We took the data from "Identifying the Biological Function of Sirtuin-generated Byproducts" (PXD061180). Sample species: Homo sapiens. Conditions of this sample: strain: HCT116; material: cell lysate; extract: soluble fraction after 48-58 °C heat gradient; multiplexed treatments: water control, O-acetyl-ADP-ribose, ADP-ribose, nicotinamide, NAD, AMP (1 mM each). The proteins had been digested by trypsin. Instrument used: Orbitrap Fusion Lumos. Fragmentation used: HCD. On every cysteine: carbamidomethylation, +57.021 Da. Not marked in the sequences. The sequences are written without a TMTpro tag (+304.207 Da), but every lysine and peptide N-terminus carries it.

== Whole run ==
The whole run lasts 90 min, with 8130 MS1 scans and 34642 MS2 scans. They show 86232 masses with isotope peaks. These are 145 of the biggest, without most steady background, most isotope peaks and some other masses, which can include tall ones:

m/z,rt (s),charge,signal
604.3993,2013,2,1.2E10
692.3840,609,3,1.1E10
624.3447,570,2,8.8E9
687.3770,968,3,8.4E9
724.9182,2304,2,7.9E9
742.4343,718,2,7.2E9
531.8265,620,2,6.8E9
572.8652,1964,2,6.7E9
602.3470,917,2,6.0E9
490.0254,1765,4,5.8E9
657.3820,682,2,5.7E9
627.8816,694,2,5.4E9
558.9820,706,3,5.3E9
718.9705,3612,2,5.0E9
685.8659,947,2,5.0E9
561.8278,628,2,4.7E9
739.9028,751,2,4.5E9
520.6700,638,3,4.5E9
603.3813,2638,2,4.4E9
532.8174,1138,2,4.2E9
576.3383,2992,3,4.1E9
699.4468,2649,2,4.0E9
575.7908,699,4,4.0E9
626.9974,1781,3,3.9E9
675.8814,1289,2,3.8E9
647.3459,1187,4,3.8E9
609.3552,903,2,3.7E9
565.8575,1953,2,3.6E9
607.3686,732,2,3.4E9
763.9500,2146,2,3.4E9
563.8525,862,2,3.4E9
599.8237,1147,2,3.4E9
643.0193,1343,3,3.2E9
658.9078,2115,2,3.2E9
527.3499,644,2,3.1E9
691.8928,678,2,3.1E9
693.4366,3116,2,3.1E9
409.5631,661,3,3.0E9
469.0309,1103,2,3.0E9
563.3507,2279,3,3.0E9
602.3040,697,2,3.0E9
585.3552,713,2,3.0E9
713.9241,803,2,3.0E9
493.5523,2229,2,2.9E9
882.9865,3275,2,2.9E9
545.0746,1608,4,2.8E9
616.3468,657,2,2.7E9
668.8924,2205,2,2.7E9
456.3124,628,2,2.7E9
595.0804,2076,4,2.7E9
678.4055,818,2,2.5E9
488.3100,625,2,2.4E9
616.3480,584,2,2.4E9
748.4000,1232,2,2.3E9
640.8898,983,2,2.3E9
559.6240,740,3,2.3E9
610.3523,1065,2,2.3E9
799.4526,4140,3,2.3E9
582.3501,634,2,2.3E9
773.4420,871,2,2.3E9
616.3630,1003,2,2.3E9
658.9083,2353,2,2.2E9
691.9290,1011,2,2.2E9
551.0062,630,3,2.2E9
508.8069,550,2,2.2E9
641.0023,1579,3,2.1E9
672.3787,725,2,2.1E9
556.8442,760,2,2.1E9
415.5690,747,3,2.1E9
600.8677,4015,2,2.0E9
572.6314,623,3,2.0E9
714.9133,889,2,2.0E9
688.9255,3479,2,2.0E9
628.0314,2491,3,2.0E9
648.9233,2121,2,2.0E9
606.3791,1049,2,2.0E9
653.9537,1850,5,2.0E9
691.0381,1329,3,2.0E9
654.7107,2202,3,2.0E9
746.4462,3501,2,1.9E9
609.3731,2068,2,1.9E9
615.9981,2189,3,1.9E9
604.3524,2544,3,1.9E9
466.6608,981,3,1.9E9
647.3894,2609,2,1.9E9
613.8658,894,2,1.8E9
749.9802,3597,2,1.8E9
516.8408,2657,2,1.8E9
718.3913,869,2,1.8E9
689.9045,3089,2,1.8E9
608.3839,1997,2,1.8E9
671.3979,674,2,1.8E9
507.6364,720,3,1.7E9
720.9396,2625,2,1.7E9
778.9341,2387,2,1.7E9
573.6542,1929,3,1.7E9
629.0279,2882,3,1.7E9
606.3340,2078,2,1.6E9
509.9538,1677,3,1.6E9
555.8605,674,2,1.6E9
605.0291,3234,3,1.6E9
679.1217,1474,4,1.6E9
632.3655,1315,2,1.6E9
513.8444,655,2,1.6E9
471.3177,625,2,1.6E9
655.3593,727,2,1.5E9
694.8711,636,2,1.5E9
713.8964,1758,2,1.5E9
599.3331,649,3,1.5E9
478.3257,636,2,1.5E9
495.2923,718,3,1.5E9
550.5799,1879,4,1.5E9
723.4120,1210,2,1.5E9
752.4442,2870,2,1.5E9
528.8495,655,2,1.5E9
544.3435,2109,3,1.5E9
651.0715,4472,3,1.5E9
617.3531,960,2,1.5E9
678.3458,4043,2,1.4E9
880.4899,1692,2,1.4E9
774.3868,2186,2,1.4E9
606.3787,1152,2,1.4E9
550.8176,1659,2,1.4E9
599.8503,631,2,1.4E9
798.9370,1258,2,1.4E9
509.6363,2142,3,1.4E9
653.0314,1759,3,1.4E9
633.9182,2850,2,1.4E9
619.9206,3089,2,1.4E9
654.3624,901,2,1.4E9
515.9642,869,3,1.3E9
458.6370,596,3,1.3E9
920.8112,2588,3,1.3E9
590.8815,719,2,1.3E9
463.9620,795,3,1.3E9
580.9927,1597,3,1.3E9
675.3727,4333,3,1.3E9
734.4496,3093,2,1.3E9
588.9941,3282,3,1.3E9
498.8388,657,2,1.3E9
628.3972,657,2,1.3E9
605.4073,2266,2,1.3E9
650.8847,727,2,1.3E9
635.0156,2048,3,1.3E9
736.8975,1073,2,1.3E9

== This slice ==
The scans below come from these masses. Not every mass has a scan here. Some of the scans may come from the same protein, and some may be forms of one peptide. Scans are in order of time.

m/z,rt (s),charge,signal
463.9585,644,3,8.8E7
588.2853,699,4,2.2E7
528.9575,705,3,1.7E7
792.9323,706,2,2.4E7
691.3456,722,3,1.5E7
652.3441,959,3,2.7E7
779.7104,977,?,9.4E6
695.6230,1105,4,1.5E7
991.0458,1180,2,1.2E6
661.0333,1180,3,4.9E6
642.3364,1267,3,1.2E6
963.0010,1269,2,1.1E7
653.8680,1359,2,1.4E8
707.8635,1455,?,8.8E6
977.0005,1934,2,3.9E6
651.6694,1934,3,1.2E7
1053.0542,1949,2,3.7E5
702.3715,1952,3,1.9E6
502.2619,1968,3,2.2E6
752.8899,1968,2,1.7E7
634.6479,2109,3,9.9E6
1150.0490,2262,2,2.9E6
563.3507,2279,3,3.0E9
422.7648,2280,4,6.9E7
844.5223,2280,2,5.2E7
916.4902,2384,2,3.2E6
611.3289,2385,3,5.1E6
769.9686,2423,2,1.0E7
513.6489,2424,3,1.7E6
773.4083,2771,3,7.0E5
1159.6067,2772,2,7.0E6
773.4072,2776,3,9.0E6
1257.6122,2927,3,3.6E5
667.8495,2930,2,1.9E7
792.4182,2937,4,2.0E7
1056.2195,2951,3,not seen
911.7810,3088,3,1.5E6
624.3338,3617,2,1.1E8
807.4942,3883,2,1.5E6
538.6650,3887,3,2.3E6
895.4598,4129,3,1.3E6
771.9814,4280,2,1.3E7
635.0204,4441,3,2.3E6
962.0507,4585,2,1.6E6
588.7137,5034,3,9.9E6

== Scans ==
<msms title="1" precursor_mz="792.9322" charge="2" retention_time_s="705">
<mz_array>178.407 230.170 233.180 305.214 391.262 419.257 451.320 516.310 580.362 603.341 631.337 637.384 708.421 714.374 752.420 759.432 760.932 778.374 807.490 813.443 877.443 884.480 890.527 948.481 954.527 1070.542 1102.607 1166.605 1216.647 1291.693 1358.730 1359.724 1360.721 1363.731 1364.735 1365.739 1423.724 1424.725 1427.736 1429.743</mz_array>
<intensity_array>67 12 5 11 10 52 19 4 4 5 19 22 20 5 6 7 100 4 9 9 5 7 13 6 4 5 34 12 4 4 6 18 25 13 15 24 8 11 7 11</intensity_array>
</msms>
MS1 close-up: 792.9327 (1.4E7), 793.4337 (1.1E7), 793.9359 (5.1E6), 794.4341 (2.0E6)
Proposed peptides: {"NPDM[Oxidation]VAGEK": "almost certain, 99%"}
Assignments: 451.320 [y(1)]; 580.362 [y(2)]; 637.384 [y(3)]; 708.421 [y(4)]; 807.490 [y(5)]; 954.527 [y(6)]; 1166.605 [y(8)]; 419.257 [b(1)]; 516.310 [b(2)]; 631.337 [b(3)]; 778.374 [b(4)]; 877.443 [b(5)]; 948.481 [b(6)]; 890.527 [y(6)-CH4SO]; 1102.607 [y(8)-CH4SO]; 714.374 [b(4)-CH4SO]; 813.443 [b(5)-CH4SO]; 884.480 [b(6)-CH4SO]; 1070.542 [b(8)-CH4SO]; 391.262 [a(1)]; 603.341 [a(3)]; 760.932 [precursor-CH4SO^2]; 305.214 [intact tag]

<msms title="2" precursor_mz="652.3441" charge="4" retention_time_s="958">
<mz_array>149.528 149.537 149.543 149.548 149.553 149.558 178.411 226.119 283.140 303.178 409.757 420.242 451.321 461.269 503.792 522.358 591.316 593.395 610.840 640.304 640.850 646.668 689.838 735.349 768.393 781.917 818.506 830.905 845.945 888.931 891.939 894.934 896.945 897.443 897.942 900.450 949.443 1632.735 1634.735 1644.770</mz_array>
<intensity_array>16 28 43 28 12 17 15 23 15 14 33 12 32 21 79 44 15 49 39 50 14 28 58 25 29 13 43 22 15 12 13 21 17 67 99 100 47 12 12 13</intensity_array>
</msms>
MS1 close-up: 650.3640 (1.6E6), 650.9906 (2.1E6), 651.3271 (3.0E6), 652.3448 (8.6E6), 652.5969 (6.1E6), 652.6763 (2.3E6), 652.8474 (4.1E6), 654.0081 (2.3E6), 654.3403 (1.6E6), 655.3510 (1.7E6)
Proposed peptides: {"SS[Phospho]PSARPPDVPGQQPQAAK": "about even, 60%", "S[Phospho]SPSARPPDVPGQQPQAAK": "less likely, 25%"}
Assignments under the best match: 451.321 [y(1)]; 522.358 [y(2)]; 593.395 [y(3)]; 818.506 [y(5)]; 409.757 [y(5)^2]; 640.304 [b(9)^2]; 689.838 [b(10)^2]; 830.905 [b(13)^2]; 894.934 [b(14)^2]; 461.269 [b(2)-H3PO4]; 591.316 [b(9)-H3PO4^2]; 640.850 [b(10)-H3PO4^2]; 781.917 [b(13)-H3PO4^2]; 845.945 [b(14)-H3PO4^2]; 283.140 [internal PGQ]

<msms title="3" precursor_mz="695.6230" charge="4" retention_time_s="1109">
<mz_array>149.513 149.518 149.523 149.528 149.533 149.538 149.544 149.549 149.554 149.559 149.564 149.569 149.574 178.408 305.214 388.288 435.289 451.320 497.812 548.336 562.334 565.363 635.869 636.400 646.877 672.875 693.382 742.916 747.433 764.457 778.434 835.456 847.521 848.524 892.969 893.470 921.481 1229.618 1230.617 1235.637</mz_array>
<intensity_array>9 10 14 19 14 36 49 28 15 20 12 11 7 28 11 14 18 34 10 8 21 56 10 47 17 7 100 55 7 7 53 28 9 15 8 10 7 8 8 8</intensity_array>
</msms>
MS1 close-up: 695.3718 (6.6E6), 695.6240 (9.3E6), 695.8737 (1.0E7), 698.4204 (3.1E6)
Proposed peptides: {"KQEEFDVANN[Deamidated]GSSQANK": "almost certain, 98%"}
Assignments: 451.320 [y(1)]; 565.363 [y(2)]; 636.400 [y(3)]; 764.457 [y(4)]; 497.812 [b(3)^2]; 562.334 [b(4)^2]; 635.869 [b(5)^2]; 693.382 [b(6)^2]; 742.916 [b(7)^2]; 778.434 [b(8)^2]; 835.456 [b(9)^2]; 892.969 [b(10)^2]; 921.481 [b(11)^2]; 548.336 [y(2)-NH3]; 747.433 [y(4)-NH3]; 305.214 [intact tag]; 893.470 [b(10)^2 isotope]

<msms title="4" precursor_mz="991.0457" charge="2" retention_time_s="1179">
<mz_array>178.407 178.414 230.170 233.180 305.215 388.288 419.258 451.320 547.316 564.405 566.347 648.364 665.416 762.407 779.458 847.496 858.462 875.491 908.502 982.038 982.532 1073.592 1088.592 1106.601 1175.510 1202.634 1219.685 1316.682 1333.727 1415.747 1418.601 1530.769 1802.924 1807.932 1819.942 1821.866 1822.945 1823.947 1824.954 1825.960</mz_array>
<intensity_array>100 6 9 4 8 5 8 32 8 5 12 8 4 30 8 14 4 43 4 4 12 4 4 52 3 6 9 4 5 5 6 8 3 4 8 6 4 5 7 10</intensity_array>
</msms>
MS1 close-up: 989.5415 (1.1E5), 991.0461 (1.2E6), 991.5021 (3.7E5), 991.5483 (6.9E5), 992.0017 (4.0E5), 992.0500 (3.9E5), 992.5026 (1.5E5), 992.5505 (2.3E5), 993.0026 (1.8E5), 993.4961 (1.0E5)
Proposed peptides: {"NQTNLPTENVDK": "almost certain, 99%"}
Assignments: 451.320 [y(1)]; 566.347 [y(2)]; 665.416 [y(3)]; 779.458 [y(4)]; 908.502 [y(5)]; 1106.601 [y(7)]; 1219.685 [y(8)]; 1333.727 [y(9)]; 419.258 [b(1)]; 547.316 [b(2)]; 648.364 [b(3)]; 762.407 [b(4)]; 875.491 [b(5)]; 1073.592 [b(7)]; 1202.634 [b(8)]; 1316.682 [b(9)]; 1415.747 [b(10)]; 1530.769 [b(11)]; 1088.592 [y(7)-H2O]; 858.462 [b(5)-NH3]; 847.496 [a(5)]; 982.038 [precursor-H2O^2]; 982.532 [precursor-NH3^2]; 305.215 [intact tag]

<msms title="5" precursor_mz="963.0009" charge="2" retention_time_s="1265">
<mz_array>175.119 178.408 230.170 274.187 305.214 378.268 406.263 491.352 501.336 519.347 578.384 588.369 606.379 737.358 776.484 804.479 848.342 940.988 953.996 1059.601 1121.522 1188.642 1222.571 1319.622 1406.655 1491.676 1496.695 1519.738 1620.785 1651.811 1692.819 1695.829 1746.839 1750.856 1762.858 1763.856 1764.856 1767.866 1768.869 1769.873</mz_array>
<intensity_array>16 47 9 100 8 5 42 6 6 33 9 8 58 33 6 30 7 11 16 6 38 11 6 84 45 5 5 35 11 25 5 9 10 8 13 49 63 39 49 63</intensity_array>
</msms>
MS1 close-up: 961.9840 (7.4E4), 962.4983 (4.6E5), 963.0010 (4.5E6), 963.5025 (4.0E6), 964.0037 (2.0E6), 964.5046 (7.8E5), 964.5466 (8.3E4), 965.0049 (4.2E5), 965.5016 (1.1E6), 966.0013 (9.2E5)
Proposed peptides: {"TLSPTPSAEGYQDVR": "almost certain, 99%"}
Assignments: 175.119 [y(1)]; 274.187 [y(2)]; 737.358 [y(6)]; 1121.522 [y(10)]; 1222.571 [y(11)]; 1319.622 [y(12)]; 1406.655 [y(13)]; 1519.738 [y(14)]; 406.263 [b(1)]; 519.347 [b(2)]; 606.379 [b(3)]; 804.479 [b(5)]; 1059.601 [b(8)]; 1188.642 [b(9)]; 1651.811 [b(13)]; 501.336 [b(2)-H2O]; 588.369 [b(3)-H2O]; 378.268 [a(1)]; 491.352 [a(2)]; 578.384 [a(3)]; 776.484 [a(5)]; 953.996 [precursor-H2O^2]; 305.214 [intact tag]

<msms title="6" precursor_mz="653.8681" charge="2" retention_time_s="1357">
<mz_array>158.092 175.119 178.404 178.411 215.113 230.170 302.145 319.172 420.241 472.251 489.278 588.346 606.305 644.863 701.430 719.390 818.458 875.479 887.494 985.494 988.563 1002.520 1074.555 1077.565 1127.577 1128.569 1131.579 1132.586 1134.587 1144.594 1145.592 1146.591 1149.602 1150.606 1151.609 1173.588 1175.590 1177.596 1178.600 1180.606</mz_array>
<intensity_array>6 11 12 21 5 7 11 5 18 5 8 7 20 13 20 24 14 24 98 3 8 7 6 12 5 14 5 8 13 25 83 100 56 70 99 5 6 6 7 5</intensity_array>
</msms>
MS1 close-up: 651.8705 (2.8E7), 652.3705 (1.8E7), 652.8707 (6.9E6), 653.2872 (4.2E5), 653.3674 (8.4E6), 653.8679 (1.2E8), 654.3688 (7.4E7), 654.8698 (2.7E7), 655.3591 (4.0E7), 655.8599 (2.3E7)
Proposed peptides: {"DGEIVGLSGR": "almost certain, 99%"}
Assignments: 175.119 [y(1)]; 319.172 [y(3)]; 489.278 [y(5)]; 588.346 [y(6)]; 701.430 [y(7)]; 887.494 [y(9)]; 420.241 [b(1)]; 606.305 [b(3)]; 719.390 [b(4)]; 818.458 [b(5)]; 875.479 [b(6)]; 988.563 [b(7)]; 158.092 [y(1)-NH3]; 215.113 [y(2)-NH3]; 302.145 [y(3)-NH3]; 472.251 [y(5)-NH3]; 644.863 [precursor-H2O^2]

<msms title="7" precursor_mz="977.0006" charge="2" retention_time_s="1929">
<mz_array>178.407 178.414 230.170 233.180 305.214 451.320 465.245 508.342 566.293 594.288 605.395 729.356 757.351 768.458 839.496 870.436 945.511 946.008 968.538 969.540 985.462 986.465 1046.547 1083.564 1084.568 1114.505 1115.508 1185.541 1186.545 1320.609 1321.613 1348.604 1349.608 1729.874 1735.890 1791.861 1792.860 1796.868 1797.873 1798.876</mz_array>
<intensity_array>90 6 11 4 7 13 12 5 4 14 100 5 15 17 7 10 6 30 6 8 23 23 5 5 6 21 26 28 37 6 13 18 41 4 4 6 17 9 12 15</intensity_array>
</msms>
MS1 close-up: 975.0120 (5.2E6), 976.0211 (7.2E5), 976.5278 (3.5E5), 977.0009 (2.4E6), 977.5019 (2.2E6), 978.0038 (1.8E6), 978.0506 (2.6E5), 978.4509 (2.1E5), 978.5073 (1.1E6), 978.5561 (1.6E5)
Proposed peptides: {"CEYLDEAYPGK": "almost certain, 99%"}
Assignments: 451.320 [y(1)]; 508.342 [y(2)]; 605.395 [y(3)]; 768.458 [y(4)]; 839.496 [y(5)]; 968.538 [y(6)]; 1083.564 [y(7)]; 465.245 [b(1)]; 594.288 [b(2)]; 757.351 [b(3)]; 870.436 [b(4)]; 985.462 [b(5)]; 1114.505 [b(6)]; 1185.541 [b(7)]; 1348.604 [b(8)]; 566.293 [a(2)]; 729.356 [a(3)]; 1320.609 [a(8)]; 305.214 [intact tag]; 986.465 [b(5) isotope]; 1084.568 [y(7) isotope]; 1115.508 [b(6) isotope]; 1186.545 [b(7) isotope]

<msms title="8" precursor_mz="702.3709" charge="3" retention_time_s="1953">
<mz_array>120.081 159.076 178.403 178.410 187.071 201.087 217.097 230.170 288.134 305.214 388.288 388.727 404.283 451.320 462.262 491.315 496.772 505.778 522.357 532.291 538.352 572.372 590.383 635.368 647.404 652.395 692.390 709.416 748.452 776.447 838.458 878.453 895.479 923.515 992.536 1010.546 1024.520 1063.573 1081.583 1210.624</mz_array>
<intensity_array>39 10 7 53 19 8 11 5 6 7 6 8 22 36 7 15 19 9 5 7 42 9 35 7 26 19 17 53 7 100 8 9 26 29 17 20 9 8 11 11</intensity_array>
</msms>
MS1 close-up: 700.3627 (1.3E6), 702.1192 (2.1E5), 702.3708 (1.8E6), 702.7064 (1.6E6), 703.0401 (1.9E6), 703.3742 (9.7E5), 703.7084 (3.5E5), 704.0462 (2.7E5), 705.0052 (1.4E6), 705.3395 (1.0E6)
Proposed peptides: {"VSVGEFSAEGEGNSK": "almost certain, 99%"}
Assignments: 451.320 [y(1)]; 538.352 [y(2)]; 652.395 [y(3)]; 709.416 [y(4)]; 838.458 [y(5)]; 895.479 [y(6)]; 1024.520 [y(7)]; 404.283 [b(1)]; 491.315 [b(2)]; 590.383 [b(3)]; 647.404 [b(4)]; 776.447 [b(5)]; 923.515 [b(6)]; 1010.546 [b(7)]; 1081.583 [b(8)]; 1210.624 [b(9)]; 635.368 [y(3)-NH3]; 692.390 [y(4)-NH3]; 878.453 [y(6)-NH3]; 572.372 [b(3)-H2O]; 992.536 [b(7)-H2O]; 1063.573 [b(8)-H2O]; 748.452 [a(5)]; 159.076 [internal SA]; 187.071 [internal GE]; 201.087 [internal AE]; 120.081 [immonium F]; 305.214 [intact tag]

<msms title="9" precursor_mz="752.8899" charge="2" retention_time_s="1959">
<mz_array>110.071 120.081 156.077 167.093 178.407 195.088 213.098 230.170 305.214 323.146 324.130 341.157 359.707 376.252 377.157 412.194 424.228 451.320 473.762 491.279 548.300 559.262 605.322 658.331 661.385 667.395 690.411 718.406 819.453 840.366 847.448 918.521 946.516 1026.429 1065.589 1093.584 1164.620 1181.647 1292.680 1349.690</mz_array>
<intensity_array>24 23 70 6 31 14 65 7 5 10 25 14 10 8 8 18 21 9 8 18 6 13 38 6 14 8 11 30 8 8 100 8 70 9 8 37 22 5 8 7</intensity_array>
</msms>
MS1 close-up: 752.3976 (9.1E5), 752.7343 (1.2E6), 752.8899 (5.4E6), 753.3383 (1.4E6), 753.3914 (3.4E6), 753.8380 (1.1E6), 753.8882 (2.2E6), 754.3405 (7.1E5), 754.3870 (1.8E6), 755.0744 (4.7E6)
Proposed peptides: {"ADNIEVFAQGH": "almost certain, 99%"}
Assignments: 156.077 [y(1)]; 213.098 [y(2)]; 341.157 [y(3)]; 412.194 [y(4)]; 559.262 [y(5)]; 658.331 [y(6)]; 376.252 [b(1)]; 491.279 [b(2)]; 605.322 [b(3)]; 718.406 [b(4)]; 847.448 [b(5)]; 946.516 [b(6)]; 1093.584 [b(7)]; 1164.620 [b(8)]; 1292.680 [b(9)]; 1349.690 [b(10)]; 195.088 [y(2)-H2O]; 323.146 [y(3)-H2O]; 324.130 [y(3)-NH3]; 690.411 [a(4)]; 819.453 [a(5)]; 918.521 [a(6)]; 1065.589 [a(7)]; 110.071 [immonium H]; 120.081 [immonium F]; 305.214 [intact tag]

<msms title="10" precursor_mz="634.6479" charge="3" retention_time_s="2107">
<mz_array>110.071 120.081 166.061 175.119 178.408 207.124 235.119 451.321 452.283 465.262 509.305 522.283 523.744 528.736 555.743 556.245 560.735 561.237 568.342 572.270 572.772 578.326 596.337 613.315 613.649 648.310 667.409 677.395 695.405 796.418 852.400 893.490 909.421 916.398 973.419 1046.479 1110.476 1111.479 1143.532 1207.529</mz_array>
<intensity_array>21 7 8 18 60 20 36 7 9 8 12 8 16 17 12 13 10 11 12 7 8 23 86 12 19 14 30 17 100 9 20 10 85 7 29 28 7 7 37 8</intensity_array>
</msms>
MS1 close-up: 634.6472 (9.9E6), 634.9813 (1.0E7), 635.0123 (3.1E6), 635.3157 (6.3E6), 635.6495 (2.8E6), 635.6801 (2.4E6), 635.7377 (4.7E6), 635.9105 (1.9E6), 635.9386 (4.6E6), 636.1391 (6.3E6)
Proposed peptides: {"FGSVPHGGFGM[Oxidation]GFER": "almost certain, 99%"}
Assignments: 175.119 [y(1)]; 916.398 [y(8)]; 973.419 [y(9)]; 1110.476 [y(10)]; 555.743 [y(10)^2]; 1207.529 [y(11)]; 452.283 [b(1)]; 509.305 [b(2)]; 596.337 [b(3)]; 695.405 [b(4)]; 465.262 [b(6)^2]; 522.283 [b(8)^2]; 648.310 [y(6)-CH4SO]; 852.400 [y(8)-CH4SO]; 909.421 [y(9)-CH4SO]; 1046.479 [y(10)-CH4SO]; 523.744 [y(10)-CH4SO^2]; 1143.532 [y(11)-CH4SO]; 578.326 [b(3)-H2O]; 677.395 [b(4)-H2O]; 568.342 [a(3)]; 667.409 [a(4)]; 613.315 [precursor-CH4SO^3]; 207.124 [internal PH-CO]; 235.119 [internal PH]; 110.071 [immonium H]; 120.081 [immonium F]; 556.245 [y(10)^2 isotope]; 613.649 [precursor-CH4SO^3 isotope]; 1111.479 [y(10) isotope]

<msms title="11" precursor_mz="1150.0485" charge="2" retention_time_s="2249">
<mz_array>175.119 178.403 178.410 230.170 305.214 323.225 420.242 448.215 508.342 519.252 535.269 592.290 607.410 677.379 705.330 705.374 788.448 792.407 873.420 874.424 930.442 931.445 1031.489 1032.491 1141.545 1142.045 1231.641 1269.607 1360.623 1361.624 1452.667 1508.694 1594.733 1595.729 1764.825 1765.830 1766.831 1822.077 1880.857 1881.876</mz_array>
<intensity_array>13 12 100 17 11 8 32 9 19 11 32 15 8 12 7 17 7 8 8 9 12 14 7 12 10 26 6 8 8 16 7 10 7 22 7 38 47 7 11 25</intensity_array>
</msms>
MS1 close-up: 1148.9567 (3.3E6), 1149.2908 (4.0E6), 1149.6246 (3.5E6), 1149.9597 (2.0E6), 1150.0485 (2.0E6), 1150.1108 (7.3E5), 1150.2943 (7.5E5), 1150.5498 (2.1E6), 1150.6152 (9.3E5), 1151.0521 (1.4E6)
Proposed peptides: {"DDGISFSNQTGPAWAGSER": "almost certain, 99%"}
Assignments: 175.119 [y(1)]; 448.215 [y(4)]; 519.252 [y(5)]; 705.330 [y(6)]; 873.420 [y(8)]; 930.442 [y(9)]; 1031.489 [y(10)]; 1360.623 [y(13)]; 1594.733 [y(15)]; 1764.825 [y(17)]; 420.242 [b(1)]; 535.269 [b(2)]; 592.290 [b(3)]; 705.374 [b(4)]; 792.407 [b(5)]; 677.379 [a(4)]; 1141.545 [precursor-NH3^2]; 305.214 [intact tag]; 874.424 [y(8) isotope]; 931.445 [y(9) isotope]; 1142.045 [precursor-NH3^2 isotope]

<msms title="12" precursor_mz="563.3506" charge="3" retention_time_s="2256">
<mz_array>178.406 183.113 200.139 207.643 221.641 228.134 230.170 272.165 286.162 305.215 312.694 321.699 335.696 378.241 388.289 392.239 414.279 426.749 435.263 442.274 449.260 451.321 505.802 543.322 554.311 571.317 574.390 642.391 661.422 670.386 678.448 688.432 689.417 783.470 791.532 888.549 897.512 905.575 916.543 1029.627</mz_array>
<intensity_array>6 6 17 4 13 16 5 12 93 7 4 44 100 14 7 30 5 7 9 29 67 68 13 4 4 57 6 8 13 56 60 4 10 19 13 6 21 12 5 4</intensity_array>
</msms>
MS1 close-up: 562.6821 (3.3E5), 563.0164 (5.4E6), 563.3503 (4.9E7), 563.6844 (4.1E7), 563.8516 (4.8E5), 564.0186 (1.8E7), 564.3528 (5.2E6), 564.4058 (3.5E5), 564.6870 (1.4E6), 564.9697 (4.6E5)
Proposed peptides: {"HEVININLK": "almost certain, 99%"}
Assignments: 451.321 [y(1)]; 678.448 [y(3)]; 791.532 [y(4)]; 905.575 [y(5)]; 442.274 [b(1)]; 221.641 [b(1)^2]; 571.317 [b(2)]; 286.162 [b(2)^2]; 670.386 [b(3)]; 335.696 [b(3)^2]; 783.470 [b(4)]; 392.239 [b(4)^2]; 897.512 [b(5)]; 449.260 [b(5)^2]; 505.802 [b(6)^2]; 661.422 [y(3)-NH3]; 888.549 [y(5)-NH3]; 554.311 [b(7)-NH3^2]; 414.279 [a(1)]; 543.322 [a(2)]; 642.391 [a(3)]; 200.139 [internal IN-CO]; 228.134 [internal IN]; 305.215 [intact tag]

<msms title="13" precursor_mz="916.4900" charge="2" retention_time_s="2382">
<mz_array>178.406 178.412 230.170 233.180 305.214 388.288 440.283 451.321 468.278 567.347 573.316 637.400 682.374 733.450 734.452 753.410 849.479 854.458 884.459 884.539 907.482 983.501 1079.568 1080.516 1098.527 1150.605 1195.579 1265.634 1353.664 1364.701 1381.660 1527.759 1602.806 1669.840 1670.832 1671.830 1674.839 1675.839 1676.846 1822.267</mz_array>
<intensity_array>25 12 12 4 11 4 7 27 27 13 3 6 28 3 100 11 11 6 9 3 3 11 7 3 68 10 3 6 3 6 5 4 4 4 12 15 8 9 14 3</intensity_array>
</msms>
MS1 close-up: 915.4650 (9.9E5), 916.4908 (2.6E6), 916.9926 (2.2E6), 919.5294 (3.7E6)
Proposed peptides: {"YVDATEDPWK": "almost certain, 99%"}
Assignments: 451.321 [y(1)]; 637.400 [y(2)]; 734.452 [y(3)]; 849.479 [y(4)]; 1079.568 [y(6)]; 1150.605 [y(7)]; 1265.634 [y(8)]; 1364.701 [y(9)]; 468.278 [b(1)]; 567.347 [b(2)]; 682.374 [b(3)]; 753.410 [b(4)]; 854.458 [b(5)]; 983.501 [b(6)]; 1098.527 [b(7)]; 1195.579 [b(8)]; 1381.660 [b(9)]; 1080.516 [b(7)-H2O]; 440.283 [a(1)]; 1353.664 [a(9)]; 907.482 [precursor-H2O^2]; 305.214 [intact tag]

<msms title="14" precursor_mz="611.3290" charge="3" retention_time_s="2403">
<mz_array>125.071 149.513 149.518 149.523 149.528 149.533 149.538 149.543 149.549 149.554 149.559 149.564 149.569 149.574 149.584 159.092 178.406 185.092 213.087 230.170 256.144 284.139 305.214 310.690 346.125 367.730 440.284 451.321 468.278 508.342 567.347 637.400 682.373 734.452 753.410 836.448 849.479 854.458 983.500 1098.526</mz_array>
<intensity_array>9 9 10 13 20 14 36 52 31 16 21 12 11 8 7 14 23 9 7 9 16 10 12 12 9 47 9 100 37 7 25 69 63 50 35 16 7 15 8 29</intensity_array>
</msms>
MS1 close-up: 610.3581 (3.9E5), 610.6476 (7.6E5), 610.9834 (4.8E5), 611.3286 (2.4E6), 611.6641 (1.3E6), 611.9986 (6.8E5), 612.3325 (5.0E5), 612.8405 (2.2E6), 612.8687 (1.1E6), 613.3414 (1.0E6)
Same neutral mass as scan 13, at another charge and at about the same time. The peaks in common include scan 13's b(4), b(5), b(6), b(7), y(1), y(2), y(3) and y(4).
Proposed peptides: {"YVDATEDPWK": "almost certain, 99%"}
Assignments: 451.321 [y(1)]; 637.400 [y(2)]; 734.452 [y(3)]; 367.730 [y(3)^2]; 849.479 [y(4)]; 468.278 [b(1)]; 567.347 [b(2)]; 682.373 [b(3)]; 753.410 [b(4)]; 854.458 [b(5)]; 983.500 [b(6)]; 1098.526 [b(7)]; 310.690 [y(2)-NH3^2]; 836.448 [b(5)-H2O]; 440.284 [a(1)]; 185.092 [internal DP-CO]; 213.087 [internal DP]; 256.144 [internal PW-CO]; 284.139 [internal PW]; 346.125 [internal TED]; 159.092 [immonium W]; 305.214 [intact tag]

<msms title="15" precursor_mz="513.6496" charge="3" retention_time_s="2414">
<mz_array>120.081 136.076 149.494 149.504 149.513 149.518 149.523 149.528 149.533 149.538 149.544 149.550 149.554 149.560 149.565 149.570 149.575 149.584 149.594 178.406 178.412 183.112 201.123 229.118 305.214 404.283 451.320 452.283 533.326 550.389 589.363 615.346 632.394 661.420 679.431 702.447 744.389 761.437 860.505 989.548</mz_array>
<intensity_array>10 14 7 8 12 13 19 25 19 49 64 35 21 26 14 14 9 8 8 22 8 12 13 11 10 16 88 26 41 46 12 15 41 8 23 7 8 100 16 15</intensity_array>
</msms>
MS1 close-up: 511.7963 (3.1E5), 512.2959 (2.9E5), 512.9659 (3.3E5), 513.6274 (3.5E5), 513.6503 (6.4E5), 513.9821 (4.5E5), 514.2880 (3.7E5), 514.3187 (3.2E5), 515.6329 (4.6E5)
Proposed peptides: {"VEVEVEVK": "almost certain, 99%"}
Assignments: 451.320 [y(1)]; 550.389 [y(2)]; 679.431 [y(3)]; 404.283 [b(1)]; 533.326 [b(2)]; 632.394 [b(3)]; 761.437 [b(4)]; 860.505 [b(5)]; 989.548 [b(6)]; 661.420 [y(3)-H2O]; 201.123 [internal EV-CO]; 229.118 [internal EV]; 305.214 [intact tag]

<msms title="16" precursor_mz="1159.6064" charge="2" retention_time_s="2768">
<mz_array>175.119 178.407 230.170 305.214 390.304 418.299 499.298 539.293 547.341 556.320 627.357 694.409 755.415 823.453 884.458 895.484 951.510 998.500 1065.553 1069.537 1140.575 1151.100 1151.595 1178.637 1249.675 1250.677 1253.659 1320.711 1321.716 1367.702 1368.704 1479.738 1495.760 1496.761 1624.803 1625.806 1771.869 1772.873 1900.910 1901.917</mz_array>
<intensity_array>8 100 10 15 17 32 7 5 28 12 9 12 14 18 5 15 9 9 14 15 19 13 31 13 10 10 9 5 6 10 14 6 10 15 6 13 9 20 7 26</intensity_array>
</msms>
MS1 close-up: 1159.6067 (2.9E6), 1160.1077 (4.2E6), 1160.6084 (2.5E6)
Proposed peptides: {"IEFEQNLAANEQAGPINR": "almost certain, 99%"}
Assignments: 175.119 [y(1)]; 499.298 [y(4)]; 556.320 [y(5)]; 627.357 [y(6)]; 755.415 [y(7)]; 884.458 [y(8)]; 998.500 [y(9)]; 1069.537 [y(10)]; 1140.575 [y(11)]; 1253.659 [y(12)]; 1367.702 [y(13)]; 1495.760 [y(14)]; 1624.803 [y(15)]; 1771.869 [y(16)]; 1900.910 [y(17)]; 418.299 [b(1)]; 547.341 [b(2)]; 694.409 [b(3)]; 823.453 [b(4)]; 951.510 [b(5)]; 1065.553 [b(6)]; 1178.637 [b(7)]; 1249.675 [b(8)]; 1320.711 [b(9)]; 539.293 [y(5)-NH3]; 390.304 [a(1)]; 1151.100 [precursor-NH3^2]; 305.214 [intact tag]; 1151.595 [precursor-NH3^2 isotope]; 1250.677 [b(8) isotope]; 1321.716 [b(9) isotope]; 1368.704 [y(13) isotope]; 1496.761 [y(14) isotope]

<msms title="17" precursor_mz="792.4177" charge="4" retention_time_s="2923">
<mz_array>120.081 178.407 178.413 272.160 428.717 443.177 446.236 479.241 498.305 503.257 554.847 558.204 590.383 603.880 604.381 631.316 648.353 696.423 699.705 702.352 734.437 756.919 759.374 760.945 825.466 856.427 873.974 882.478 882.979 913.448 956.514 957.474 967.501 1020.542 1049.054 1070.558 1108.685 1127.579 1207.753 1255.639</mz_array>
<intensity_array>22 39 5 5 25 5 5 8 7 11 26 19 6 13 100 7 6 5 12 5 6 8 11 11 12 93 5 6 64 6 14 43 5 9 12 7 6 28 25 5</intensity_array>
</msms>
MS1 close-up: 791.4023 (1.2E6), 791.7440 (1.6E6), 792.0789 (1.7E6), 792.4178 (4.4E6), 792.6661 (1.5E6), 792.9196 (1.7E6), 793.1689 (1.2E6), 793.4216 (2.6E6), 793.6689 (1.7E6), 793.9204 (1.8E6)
Proposed peptides: {"KEELVPSEEDFQGITPGAQGPSSR": "almost certain, 99%"}
Assignments: 446.236 [y(4)]; 503.257 [y(5)]; 631.316 [y(6)]; 702.352 [y(7)]; 759.374 [y(8)]; 856.427 [y(9)]; 428.717 [y(9)^2]; 957.474 [y(10)]; 479.241 [y(10)^2]; 1070.558 [y(11)]; 1127.579 [y(12)]; 1255.639 [y(13)]; 498.305 [b(3)^2]; 1108.685 [b(4)]; 554.847 [b(4)^2]; 1207.753 [b(5)]; 604.381 [b(5)^2]; 696.423 [b(7)^2]; 760.945 [b(8)^2]; 825.466 [b(9)^2]; 882.979 [b(10)^2]; 956.514 [b(11)^2]; 1020.542 [b(12)^2]; 1049.054 [b(13)^2]; 873.974 [b(10)-H2O^2]; 272.160 [internal GIT]; 443.177 [internal PSEE]; 558.204 [internal PSEED]; 120.081 [immonium F]

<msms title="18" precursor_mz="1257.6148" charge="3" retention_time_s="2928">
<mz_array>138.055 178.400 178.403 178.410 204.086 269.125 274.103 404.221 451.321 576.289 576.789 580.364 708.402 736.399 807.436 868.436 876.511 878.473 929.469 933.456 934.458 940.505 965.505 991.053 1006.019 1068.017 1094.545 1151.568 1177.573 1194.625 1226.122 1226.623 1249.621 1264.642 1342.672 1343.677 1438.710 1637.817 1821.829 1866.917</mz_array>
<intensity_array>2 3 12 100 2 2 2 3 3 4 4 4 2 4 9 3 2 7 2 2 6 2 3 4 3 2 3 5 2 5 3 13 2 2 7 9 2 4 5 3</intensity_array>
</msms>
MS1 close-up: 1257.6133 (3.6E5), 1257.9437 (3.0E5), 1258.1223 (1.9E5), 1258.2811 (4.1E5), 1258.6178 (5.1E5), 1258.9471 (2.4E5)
Proposed peptides: {"ACSLAASEGLSSAQPNGPPEAEPRPPQSPASTASF": "highly likely, 90%"}
Assignments: 1342.672 [y(13)]; 933.456 [y(18)^2]; 736.399 [b(4)]; 807.436 [b(5)]; 878.473 [b(6)]; 965.505 [b(7)]; 1094.545 [b(8)]; 1151.568 [b(9)]; 1438.710 [b(12)]; 1637.817 [b(14)]; 708.402 [a(4)]; 1343.677 [y(13) isotope]

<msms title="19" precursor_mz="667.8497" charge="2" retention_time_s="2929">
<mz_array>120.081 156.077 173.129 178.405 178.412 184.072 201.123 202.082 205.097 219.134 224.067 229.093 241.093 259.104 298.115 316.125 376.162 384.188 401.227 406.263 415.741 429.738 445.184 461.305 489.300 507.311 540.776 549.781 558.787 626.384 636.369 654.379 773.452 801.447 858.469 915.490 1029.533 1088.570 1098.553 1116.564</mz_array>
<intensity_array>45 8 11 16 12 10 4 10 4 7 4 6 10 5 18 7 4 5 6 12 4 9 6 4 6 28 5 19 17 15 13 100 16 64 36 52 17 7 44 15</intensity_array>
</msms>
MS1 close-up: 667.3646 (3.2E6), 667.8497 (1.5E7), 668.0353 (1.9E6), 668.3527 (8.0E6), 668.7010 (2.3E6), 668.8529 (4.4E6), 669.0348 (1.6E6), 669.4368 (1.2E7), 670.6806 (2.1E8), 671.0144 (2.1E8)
Proposed peptides: {"TTFFGGNSIS": "almost certain, 99%"}
Assignments: 219.134 [y(2)]; 406.263 [b(1)]; 507.311 [b(2)]; 654.379 [b(3)]; 801.447 [b(4)]; 858.469 [b(5)]; 915.490 [b(6)]; 1029.533 [b(7)]; 1116.564 [b(8)]; 201.123 [y(2)-H2O]; 489.300 [b(2)-H2O]; 636.369 [b(3)-H2O]; 1098.553 [b(8)-H2O]; 626.384 [a(3)]; 773.452 [a(4)]; 1088.570 [a(8)]; 184.072 [internal NS-H2O]; 202.082 [internal NS]; 205.097 [internal FG]; 229.093 [internal GGN]; 241.093 [internal GNS-H2O]; 259.104 [internal GNS]; 316.125 [internal GGNS]; 376.162 [internal FGGN]; 120.081 [immonium F]

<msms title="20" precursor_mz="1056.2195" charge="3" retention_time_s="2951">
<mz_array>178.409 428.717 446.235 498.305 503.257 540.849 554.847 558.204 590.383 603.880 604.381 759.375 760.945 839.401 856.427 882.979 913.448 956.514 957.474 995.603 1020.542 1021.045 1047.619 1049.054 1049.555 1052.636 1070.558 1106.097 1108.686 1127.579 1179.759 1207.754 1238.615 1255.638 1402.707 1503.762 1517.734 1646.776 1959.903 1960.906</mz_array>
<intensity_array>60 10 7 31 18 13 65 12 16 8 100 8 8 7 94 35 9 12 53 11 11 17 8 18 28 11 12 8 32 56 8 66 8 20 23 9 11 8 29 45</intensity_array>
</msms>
Same neutral mass as scan 17, at another charge and at about the same time. Recurring here: that scan's y(5), y(8), y(9), y(9)^2, y(10), y(11), y(12) and y(13).
Proposed peptides: {"KEELVPSEEDFQGITPGAQGPSSR": "almost certain, 99%"}
Assignments: 446.235 [y(4)]; 503.257 [y(5)]; 759.375 [y(8)]; 856.427 [y(9)]; 428.717 [y(9)^2]; 957.474 [y(10)]; 1070.558 [y(11)]; 1127.579 [y(12)]; 1255.638 [y(13)]; 1402.707 [y(14)]; 1517.734 [y(15)]; 1646.776 [y(16)]; 1959.903 [y(19)]; 995.603 [b(3)]; 498.305 [b(3)^2]; 1108.686 [b(4)]; 554.847 [b(4)^2]; 1207.754 [b(5)]; 604.381 [b(5)^2]; 760.945 [b(8)^2]; 882.979 [b(10)^2]; 956.514 [b(11)^2]; 1020.542 [b(12)^2]; 1049.054 [b(13)^2]; 839.401 [y(9)-NH3]; 1238.615 [y(13)-NH3]; 1179.759 [a(5)]; 558.204 [internal PSEED]; 1021.045 [b(12)^2 isotope]; 1049.555 [b(13)^2 isotope]; 1960.906 [y(19) isotope]

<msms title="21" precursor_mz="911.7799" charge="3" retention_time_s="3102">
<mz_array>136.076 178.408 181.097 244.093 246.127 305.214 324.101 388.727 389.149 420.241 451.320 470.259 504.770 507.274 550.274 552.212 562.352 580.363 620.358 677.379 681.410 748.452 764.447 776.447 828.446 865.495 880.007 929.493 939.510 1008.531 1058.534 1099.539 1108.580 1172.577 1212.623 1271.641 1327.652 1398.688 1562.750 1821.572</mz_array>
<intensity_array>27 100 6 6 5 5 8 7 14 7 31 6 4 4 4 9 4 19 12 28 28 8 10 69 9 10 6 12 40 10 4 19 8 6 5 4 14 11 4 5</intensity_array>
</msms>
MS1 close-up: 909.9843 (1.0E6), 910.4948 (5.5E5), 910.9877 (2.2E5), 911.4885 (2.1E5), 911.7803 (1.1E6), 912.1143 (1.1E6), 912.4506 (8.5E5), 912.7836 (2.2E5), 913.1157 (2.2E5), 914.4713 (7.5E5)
Proposed peptides: {"DSLGVYCIDAYNETM[Oxidation]TEK": "almost certain, 99%"}
Assignments: 451.320 [y(1)]; 580.363 [y(2)]; 681.410 [y(3)]; 828.446 [y(4)]; 929.493 [y(5)]; 1058.534 [y(6)]; 1172.577 [y(7)]; 420.241 [b(1)]; 507.274 [b(2)]; 620.358 [b(3)]; 677.379 [b(4)]; 776.447 [b(5)]; 939.510 [b(6)]; 1099.539 [b(7)]; 1212.623 [b(8)]; 1327.652 [b(9)]; 1398.688 [b(10)]; 562.352 [y(2)-H2O]; 764.447 [y(4)-CH4SO]; 865.495 [y(5)-CH4SO]; 1108.580 [y(7)-CH4SO]; 1271.641 [y(8)-CH4SO]; 748.452 [a(5)]; 244.093 [internal NE]; 324.101 [internal YC]; 389.149 [internal CID]; 552.212 [internal YCID]; 136.076 [immonium Y]; 305.214 [intact tag]

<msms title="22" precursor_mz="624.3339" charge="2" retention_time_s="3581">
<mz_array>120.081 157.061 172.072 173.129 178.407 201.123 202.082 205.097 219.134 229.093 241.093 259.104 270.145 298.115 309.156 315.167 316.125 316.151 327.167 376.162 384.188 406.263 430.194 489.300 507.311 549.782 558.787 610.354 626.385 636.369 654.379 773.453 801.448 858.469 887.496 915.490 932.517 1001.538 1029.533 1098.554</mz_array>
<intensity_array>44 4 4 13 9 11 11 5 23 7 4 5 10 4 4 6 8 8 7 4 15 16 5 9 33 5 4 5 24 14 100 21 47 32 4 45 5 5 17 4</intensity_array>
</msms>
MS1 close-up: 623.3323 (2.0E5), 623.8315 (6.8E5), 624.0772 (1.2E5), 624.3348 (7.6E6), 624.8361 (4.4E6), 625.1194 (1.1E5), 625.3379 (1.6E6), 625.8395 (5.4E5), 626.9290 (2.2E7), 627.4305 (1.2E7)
Compared with scan 19, this peptide measures about 87.03 Da lighter. The peaks in common include that scan's b(1), b(2), b(3), b(4), b(5), b(6) and b(7).
Proposed peptides: {"TTFFGGNSI": "almost certain, 99%"}
Assignments: 219.134 [y(2)]; 406.263 [b(1)]; 507.311 [b(2)]; 654.379 [b(3)]; 801.448 [b(4)]; 858.469 [b(5)]; 915.490 [b(6)]; 1029.533 [b(7)]; 201.123 [y(2)-H2O]; 315.167 [y(3)-H2O]; 316.151 [y(3)-NH3]; 430.194 [y(5)-NH3]; 489.300 [b(2)-H2O]; 636.369 [b(3)-H2O]; 1098.554 [b(8)-H2O]; 626.385 [a(3)]; 773.453 [a(4)]; 887.496 [a(6)]; 1001.538 [a(7)]; 172.072 [internal GN]; 202.082 [internal NS]; 205.097 [internal FG]; 229.093 [internal GGN]; 241.093 [internal GNS-H2O]; 259.104 [internal GNS]; 316.125 [internal GGNS]; 376.162 [internal FGGN]; 120.081 [immonium F]

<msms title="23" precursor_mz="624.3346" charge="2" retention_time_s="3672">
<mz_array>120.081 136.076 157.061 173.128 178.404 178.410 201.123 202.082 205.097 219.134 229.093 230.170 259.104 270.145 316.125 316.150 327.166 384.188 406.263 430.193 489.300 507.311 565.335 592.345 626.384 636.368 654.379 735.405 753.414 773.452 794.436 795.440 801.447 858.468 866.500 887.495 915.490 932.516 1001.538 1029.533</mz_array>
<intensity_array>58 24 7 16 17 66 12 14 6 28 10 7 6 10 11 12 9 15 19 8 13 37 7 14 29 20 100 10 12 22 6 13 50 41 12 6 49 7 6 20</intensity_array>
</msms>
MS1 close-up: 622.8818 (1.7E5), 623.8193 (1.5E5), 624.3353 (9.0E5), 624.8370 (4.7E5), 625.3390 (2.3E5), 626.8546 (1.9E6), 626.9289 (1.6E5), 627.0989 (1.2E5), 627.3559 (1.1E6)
Same precursor as scan 22, but 2 min later. Shared peaks include that scan's b(1), b(2), b(3), b(4), b(5), b(6), b(7) and y(2).
Proposed peptides: {"TTFFGGNSI": "almost certain, 99%"}
Assignments: 219.134 [y(2)]; 406.263 [b(1)]; 507.311 [b(2)]; 654.379 [b(3)]; 801.447 [b(4)]; 858.468 [b(5)]; 915.490 [b(6)]; 1029.533 [b(7)]; 201.123 [y(2)-H2O]; 316.150 [y(3)-NH3]; 430.193 [y(5)-NH3]; 489.300 [b(2)-H2O]; 636.368 [b(3)-H2O]; 626.384 [a(3)]; 773.452 [a(4)]; 887.495 [a(6)]; 1001.538 [a(7)]; 202.082 [internal NS]; 205.097 [internal FG]; 229.093 [internal GGN]; 259.104 [internal GNS]; 316.125 [internal GGNS]; 120.081 [immonium F]

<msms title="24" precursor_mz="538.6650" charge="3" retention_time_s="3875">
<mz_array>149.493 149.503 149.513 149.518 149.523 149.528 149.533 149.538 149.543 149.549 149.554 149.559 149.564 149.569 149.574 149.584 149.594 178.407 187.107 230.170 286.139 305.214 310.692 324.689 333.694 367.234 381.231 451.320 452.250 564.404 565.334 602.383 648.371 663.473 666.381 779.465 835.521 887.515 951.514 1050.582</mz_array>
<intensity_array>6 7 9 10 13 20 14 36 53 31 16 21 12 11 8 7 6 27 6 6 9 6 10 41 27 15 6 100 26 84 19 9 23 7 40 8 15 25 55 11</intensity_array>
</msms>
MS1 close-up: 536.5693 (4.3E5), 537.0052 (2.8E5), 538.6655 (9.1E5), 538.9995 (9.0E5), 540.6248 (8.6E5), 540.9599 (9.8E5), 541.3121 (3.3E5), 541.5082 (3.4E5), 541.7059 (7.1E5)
Proposed peptides: {"M[Oxidation]LTIGDVIK": "almost certain, 99%"}
Assignments: 451.320 [y(1)]; 564.404 [y(2)]; 663.473 [y(3)]; 835.521 [y(5)]; 452.250 [b(1)]; 565.334 [b(2)]; 666.381 [b(3)]; 779.465 [b(4)]; 951.514 [b(6)]; 1050.582 [b(7)]; 602.383 [b(3)-CH4SO]; 648.371 [b(3)-H2O]; 887.515 [b(6)-CH4SO]; 286.139 [internal IGD]; 305.214 [intact tag]

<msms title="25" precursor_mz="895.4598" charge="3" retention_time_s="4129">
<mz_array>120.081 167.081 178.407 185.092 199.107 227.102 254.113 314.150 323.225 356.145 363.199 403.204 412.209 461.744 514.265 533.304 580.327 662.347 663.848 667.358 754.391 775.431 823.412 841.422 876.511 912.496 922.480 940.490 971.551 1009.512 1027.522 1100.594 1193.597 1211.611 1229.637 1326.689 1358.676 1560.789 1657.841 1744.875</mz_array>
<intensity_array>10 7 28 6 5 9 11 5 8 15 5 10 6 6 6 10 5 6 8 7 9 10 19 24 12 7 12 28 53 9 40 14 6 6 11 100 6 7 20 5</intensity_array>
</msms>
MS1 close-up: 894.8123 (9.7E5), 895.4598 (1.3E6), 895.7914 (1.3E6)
Proposed peptides: {"STSSSSVSPSFPEEPVLEAVSTR": "almost certain, 99%"}
Assignments: 363.199 [y(3)]; 533.304 [y(5)]; 662.347 [y(6)]; 775.431 [y(7)]; 971.551 [y(9)]; 1100.594 [y(10)]; 1229.637 [y(11)]; 1326.689 [y(12)]; 663.848 [y(12)^2]; 1560.789 [y(14)]; 1657.841 [y(15)]; 1744.875 [y(16)]; 922.480 [y(17)^2]; 1009.512 [y(19)^2]; 580.327 [b(3)]; 667.358 [b(4)]; 754.391 [b(5)]; 841.422 [b(6)]; 940.490 [b(7)]; 1027.522 [b(8)]; 1211.611 [b(10)]; 1358.676 [b(11)]; 823.412 [b(6)-H2O]; 1193.597 [b(10)-H2O]; 912.496 [a(7)]; 167.081 [internal SP-H2O]; 185.092 [internal SP]; 199.107 [internal PE-CO]; 227.102 [internal PE]; 356.145 [internal PEE]; 120.081 [immonium F]

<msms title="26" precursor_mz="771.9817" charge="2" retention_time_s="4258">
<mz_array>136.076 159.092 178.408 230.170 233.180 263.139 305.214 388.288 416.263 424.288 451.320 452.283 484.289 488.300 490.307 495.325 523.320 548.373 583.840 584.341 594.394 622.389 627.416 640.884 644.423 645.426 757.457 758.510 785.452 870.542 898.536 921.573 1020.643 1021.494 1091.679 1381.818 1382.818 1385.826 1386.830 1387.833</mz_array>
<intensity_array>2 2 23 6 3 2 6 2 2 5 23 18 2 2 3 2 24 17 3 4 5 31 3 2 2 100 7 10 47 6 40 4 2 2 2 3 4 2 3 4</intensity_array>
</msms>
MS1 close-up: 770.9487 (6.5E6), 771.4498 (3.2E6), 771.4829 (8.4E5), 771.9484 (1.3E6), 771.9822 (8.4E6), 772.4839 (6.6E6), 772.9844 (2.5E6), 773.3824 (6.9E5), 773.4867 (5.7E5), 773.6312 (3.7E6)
Proposed peptides: {"FAVYLPPK": "almost certain, 99%"}
Assignments: 451.320 [y(1)]; 548.373 [y(2)]; 645.426 [y(3)]; 758.510 [y(4)]; 921.573 [y(5)]; 1020.643 [y(6)]; 1091.679 [y(7)]; 452.283 [b(1)]; 523.320 [b(2)]; 622.389 [b(3)]; 785.452 [b(4)]; 898.536 [b(5)]; 627.416 [y(3)-H2O]; 424.288 [a(1)]; 495.325 [a(2)]; 594.394 [a(3)]; 757.457 [a(4)]; 870.542 [a(5)]; 263.139 [internal VY]; 136.076 [immonium Y]; 305.214 [intact tag]

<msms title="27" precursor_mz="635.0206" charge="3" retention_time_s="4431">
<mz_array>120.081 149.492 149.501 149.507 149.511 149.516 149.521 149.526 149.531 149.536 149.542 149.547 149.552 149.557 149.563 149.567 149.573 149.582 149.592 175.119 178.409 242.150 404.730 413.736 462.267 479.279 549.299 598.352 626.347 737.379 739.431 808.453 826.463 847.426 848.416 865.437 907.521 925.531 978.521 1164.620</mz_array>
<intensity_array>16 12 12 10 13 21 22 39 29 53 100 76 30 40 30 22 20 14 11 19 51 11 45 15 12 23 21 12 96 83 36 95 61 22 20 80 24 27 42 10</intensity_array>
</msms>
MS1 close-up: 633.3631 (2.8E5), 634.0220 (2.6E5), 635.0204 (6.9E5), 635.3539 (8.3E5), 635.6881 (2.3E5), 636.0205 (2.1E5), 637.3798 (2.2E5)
Proposed peptides: {"SSFISVLQTSSSSLR": "almost certain, 99%"}
Assignments: 175.119 [y(1)]; 462.267 [y(4)]; 549.299 [y(5)]; 737.379 [y(7)]; 865.437 [y(8)]; 978.521 [y(9)]; 1164.620 [y(11)]; 479.279 [b(2)]; 626.347 [b(3)]; 739.431 [b(4)]; 826.463 [b(5)]; 925.531 [b(6)]; 847.426 [y(8)-H2O]; 848.416 [y(8)-NH3]; 808.453 [b(5)-H2O]; 907.521 [b(6)-H2O]; 598.352 [a(3)]; 242.150 [internal LQ]; 120.081 [immonium F]

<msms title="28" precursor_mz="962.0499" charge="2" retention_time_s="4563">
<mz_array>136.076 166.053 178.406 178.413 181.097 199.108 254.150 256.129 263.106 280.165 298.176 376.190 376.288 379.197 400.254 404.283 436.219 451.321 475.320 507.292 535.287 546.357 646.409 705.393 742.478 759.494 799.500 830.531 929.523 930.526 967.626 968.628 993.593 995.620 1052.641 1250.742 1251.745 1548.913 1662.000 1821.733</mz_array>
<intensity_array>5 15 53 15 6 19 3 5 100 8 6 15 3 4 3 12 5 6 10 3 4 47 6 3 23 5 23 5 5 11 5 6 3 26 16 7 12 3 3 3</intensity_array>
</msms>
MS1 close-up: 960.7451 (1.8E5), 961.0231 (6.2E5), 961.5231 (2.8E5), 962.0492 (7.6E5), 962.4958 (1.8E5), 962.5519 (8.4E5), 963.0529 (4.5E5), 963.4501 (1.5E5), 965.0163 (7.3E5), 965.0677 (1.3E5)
Proposed peptides: {"VAAPVGPVGPTPTVLPM[Oxidation]": "almost certain, 99%"}
Assignments: 166.053 [y(1)]; 263.106 [y(2)]; 376.190 [y(3)]; 404.283 [b(1)]; 475.320 [b(2)]; 546.357 [b(3)]; 742.478 [b(5)]; 799.500 [b(6)]; 995.620 [b(8)]; 1052.641 [b(9)]; 1250.742 [b(11)]; 199.108 [y(2)-CH4SO]; 376.288 [a(1)]; 967.626 [a(8)]; 254.150 [internal PVG]; 256.129 [internal GPT]; 280.165 [internal PTV-H2O]; 298.176 [internal PTV]; 507.292 [internal PVGPVG]; 968.628 [a(8) isotope]

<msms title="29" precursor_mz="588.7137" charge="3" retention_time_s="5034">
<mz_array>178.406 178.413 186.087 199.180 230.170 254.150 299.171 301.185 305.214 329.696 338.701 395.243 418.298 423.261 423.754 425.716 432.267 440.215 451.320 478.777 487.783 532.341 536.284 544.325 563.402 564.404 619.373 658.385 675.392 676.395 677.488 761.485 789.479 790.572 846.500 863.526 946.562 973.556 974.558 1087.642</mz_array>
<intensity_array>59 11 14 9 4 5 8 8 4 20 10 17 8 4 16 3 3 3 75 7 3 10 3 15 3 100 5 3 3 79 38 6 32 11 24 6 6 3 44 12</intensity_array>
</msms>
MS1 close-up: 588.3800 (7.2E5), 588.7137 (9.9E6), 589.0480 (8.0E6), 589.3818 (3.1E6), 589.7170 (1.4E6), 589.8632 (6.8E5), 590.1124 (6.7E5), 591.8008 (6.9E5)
Proposed peptides: {"LNSGLGQLILK": "almost certain, 99%"}
Assignments: 451.320 [y(1)]; 564.404 [y(2)]; 677.488 [y(3)]; 790.572 [y(4)]; 418.298 [b(1)]; 532.341 [b(2)]; 619.373 [b(3)]; 676.395 [b(4)]; 789.479 [b(5)]; 846.500 [b(6)]; 974.558 [b(7)]; 1087.642 [b(8)]; 658.385 [b(4)-H2O]; 761.485 [a(5)]; 946.562 [a(7)]; 186.087 [internal GQ]; 299.171 [internal LGQ]; 305.214 [intact tag]

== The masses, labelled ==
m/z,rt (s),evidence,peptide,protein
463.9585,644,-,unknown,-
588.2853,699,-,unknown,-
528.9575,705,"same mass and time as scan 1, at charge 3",NPDM[Oxidation]VAGEK,EIF2S2
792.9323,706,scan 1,NPDM[Oxidation]VAGEK,EIF2S2
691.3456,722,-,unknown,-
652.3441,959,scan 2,SS[Phospho]PSARPPDVPGQQPQAAK (site uncertain),ZFP91
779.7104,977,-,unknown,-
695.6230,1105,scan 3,KQEEFDVANN[Deamidated]GSSQANK,TPP2
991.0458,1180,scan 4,NQTNLPTENVDK,TCAF1
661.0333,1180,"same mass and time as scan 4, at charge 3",NQTNLPTENVDK,TCAF1
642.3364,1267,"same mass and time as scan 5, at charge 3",TLSPTPSAEGYQDVR,ABLIM1
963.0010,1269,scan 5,TLSPTPSAEGYQDVR,ABLIM1
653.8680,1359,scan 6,DGEIVGLSGR,TPP2
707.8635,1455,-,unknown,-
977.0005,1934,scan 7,CEYLDEAYPGK,GSTO1
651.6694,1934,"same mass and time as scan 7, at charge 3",CEYLDEAYPGK,GSTO1
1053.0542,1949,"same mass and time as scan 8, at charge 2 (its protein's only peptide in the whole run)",VSVGEFSAEGEGNSK,STAU2 (rests on one peptide)
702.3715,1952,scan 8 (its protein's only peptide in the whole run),VSVGEFSAEGEGNSK,STAU2 (rests on one peptide)
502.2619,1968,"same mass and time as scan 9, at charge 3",ADNIEVFAQGH,TPP2
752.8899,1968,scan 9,ADNIEVFAQGH,TPP2
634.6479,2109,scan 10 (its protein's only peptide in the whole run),FGSVPHGGFGM[Oxidation]GFER,NARS2 (rests on one peptide)
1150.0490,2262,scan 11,DDGISFSNQTGPAWAGSER,EIF2S2
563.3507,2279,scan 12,HEVININLK,GSTO1
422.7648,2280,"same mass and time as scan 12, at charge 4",HEVININLK,GSTO1
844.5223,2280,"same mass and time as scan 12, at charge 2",HEVININLK,GSTO1
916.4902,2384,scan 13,YVDATEDPWK,ESD
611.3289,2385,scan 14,YVDATEDPWK,ESD
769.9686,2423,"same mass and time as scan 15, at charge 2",VEVEVEVK,ZFP91
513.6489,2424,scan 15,VEVEVEVK,ZFP91
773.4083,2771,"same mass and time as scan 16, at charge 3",IEFEQNLAANEQAGPINR,RNF40
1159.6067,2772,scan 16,IEFEQNLAANEQAGPINR,RNF40
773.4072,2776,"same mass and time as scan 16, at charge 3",IEFEQNLAANEQAGPINR,RNF40
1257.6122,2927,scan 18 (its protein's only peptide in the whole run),ACSLAASEGLSSAQPNGPPEAEPRPPQSPASTASF,NHSL3 (rests on one peptide)
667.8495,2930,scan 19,TTFFGGNSIS,GSTO1
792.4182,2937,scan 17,KEELVPSEEDFQGITPGAQGPSSR,RNF40
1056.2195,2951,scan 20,KEELVPSEEDFQGITPGAQGPSSR,RNF40
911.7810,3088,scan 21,DSLGVYCIDAYNETM[Oxidation]TEK,TCAF1
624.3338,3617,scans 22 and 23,TTFFGGNSI,GSTO1
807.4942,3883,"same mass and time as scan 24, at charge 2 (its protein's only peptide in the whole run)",M[Oxidation]LTIGDVIK,ELP3 (rests on one peptide)
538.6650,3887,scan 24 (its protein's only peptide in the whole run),M[Oxidation]LTIGDVIK,ELP3 (rests on one peptide)
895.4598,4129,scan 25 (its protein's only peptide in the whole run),STSSSSVSPSFPEEPVLEAVSTR,SPIRE1 (rests on one peptide)
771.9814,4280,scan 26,FAVYLPPK,ESD
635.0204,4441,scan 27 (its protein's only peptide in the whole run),SSFISVLQTSSSSLR,CD82 (rests on one peptide)
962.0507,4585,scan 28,VAAPVGPVGPTPTVLPM[Oxidation],SF3B2
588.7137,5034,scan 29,LNSGLGQLILK,ABLIM1

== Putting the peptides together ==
- Scans 1 and 11: 2 peptides of Eukaryotic translation initiation factor 2 subunit 2 (EIF2S2, P20042). These scans cover residues 154-172 and 191-199 of its 333 residues.
- Scans 2 and 15: 2 peptides of E3 ubiquitin-protein ligase ZFP91 (ZFP91, Q96JP5). These scans cover residues 82-100 and 264-271 of its 570 residues.
- Scans 3, 6 and 9: 3 peptides of Tripeptidyl-peptidase 2 (TPP2, P29144). These scans cover residues 86-95, 152-168 and 489-499 of its 1249 residues.
- Scans 4 and 21: 2 peptides of TRPM8 channel-associated factor 1 (TCAF1, Q9Y4C2). These scans cover residues 120-137 and 854-865 of its 921 residues.
- Scans 5 and 29: 2 peptides of Actin-binding LIM protein 1 (ABLIM1, O14639). These scans cover residues 429-443 and 610-620 of its 778 residues.
- Scans 7, 12, 19, 22 and 23: 4 peptides of Glutathione S-transferase omega-1 (GSTO1, P78417). These scans cover residues 49-57, 90-100 and 162-171 of its 241 residues.
- Scans 13, 14 and 26: 2 peptides of S-formylglutathione hydrolase (ESD, P10768). These scans cover residues 32-39 and 106-115 of its 282 residues.
- Scans 16, 17 and 20: 2 peptides of E3 ubiquitin-protein ligase BRE1B (RNF40, O75150). These scans cover residues 464-481 and 579-602 of its 1001 residues.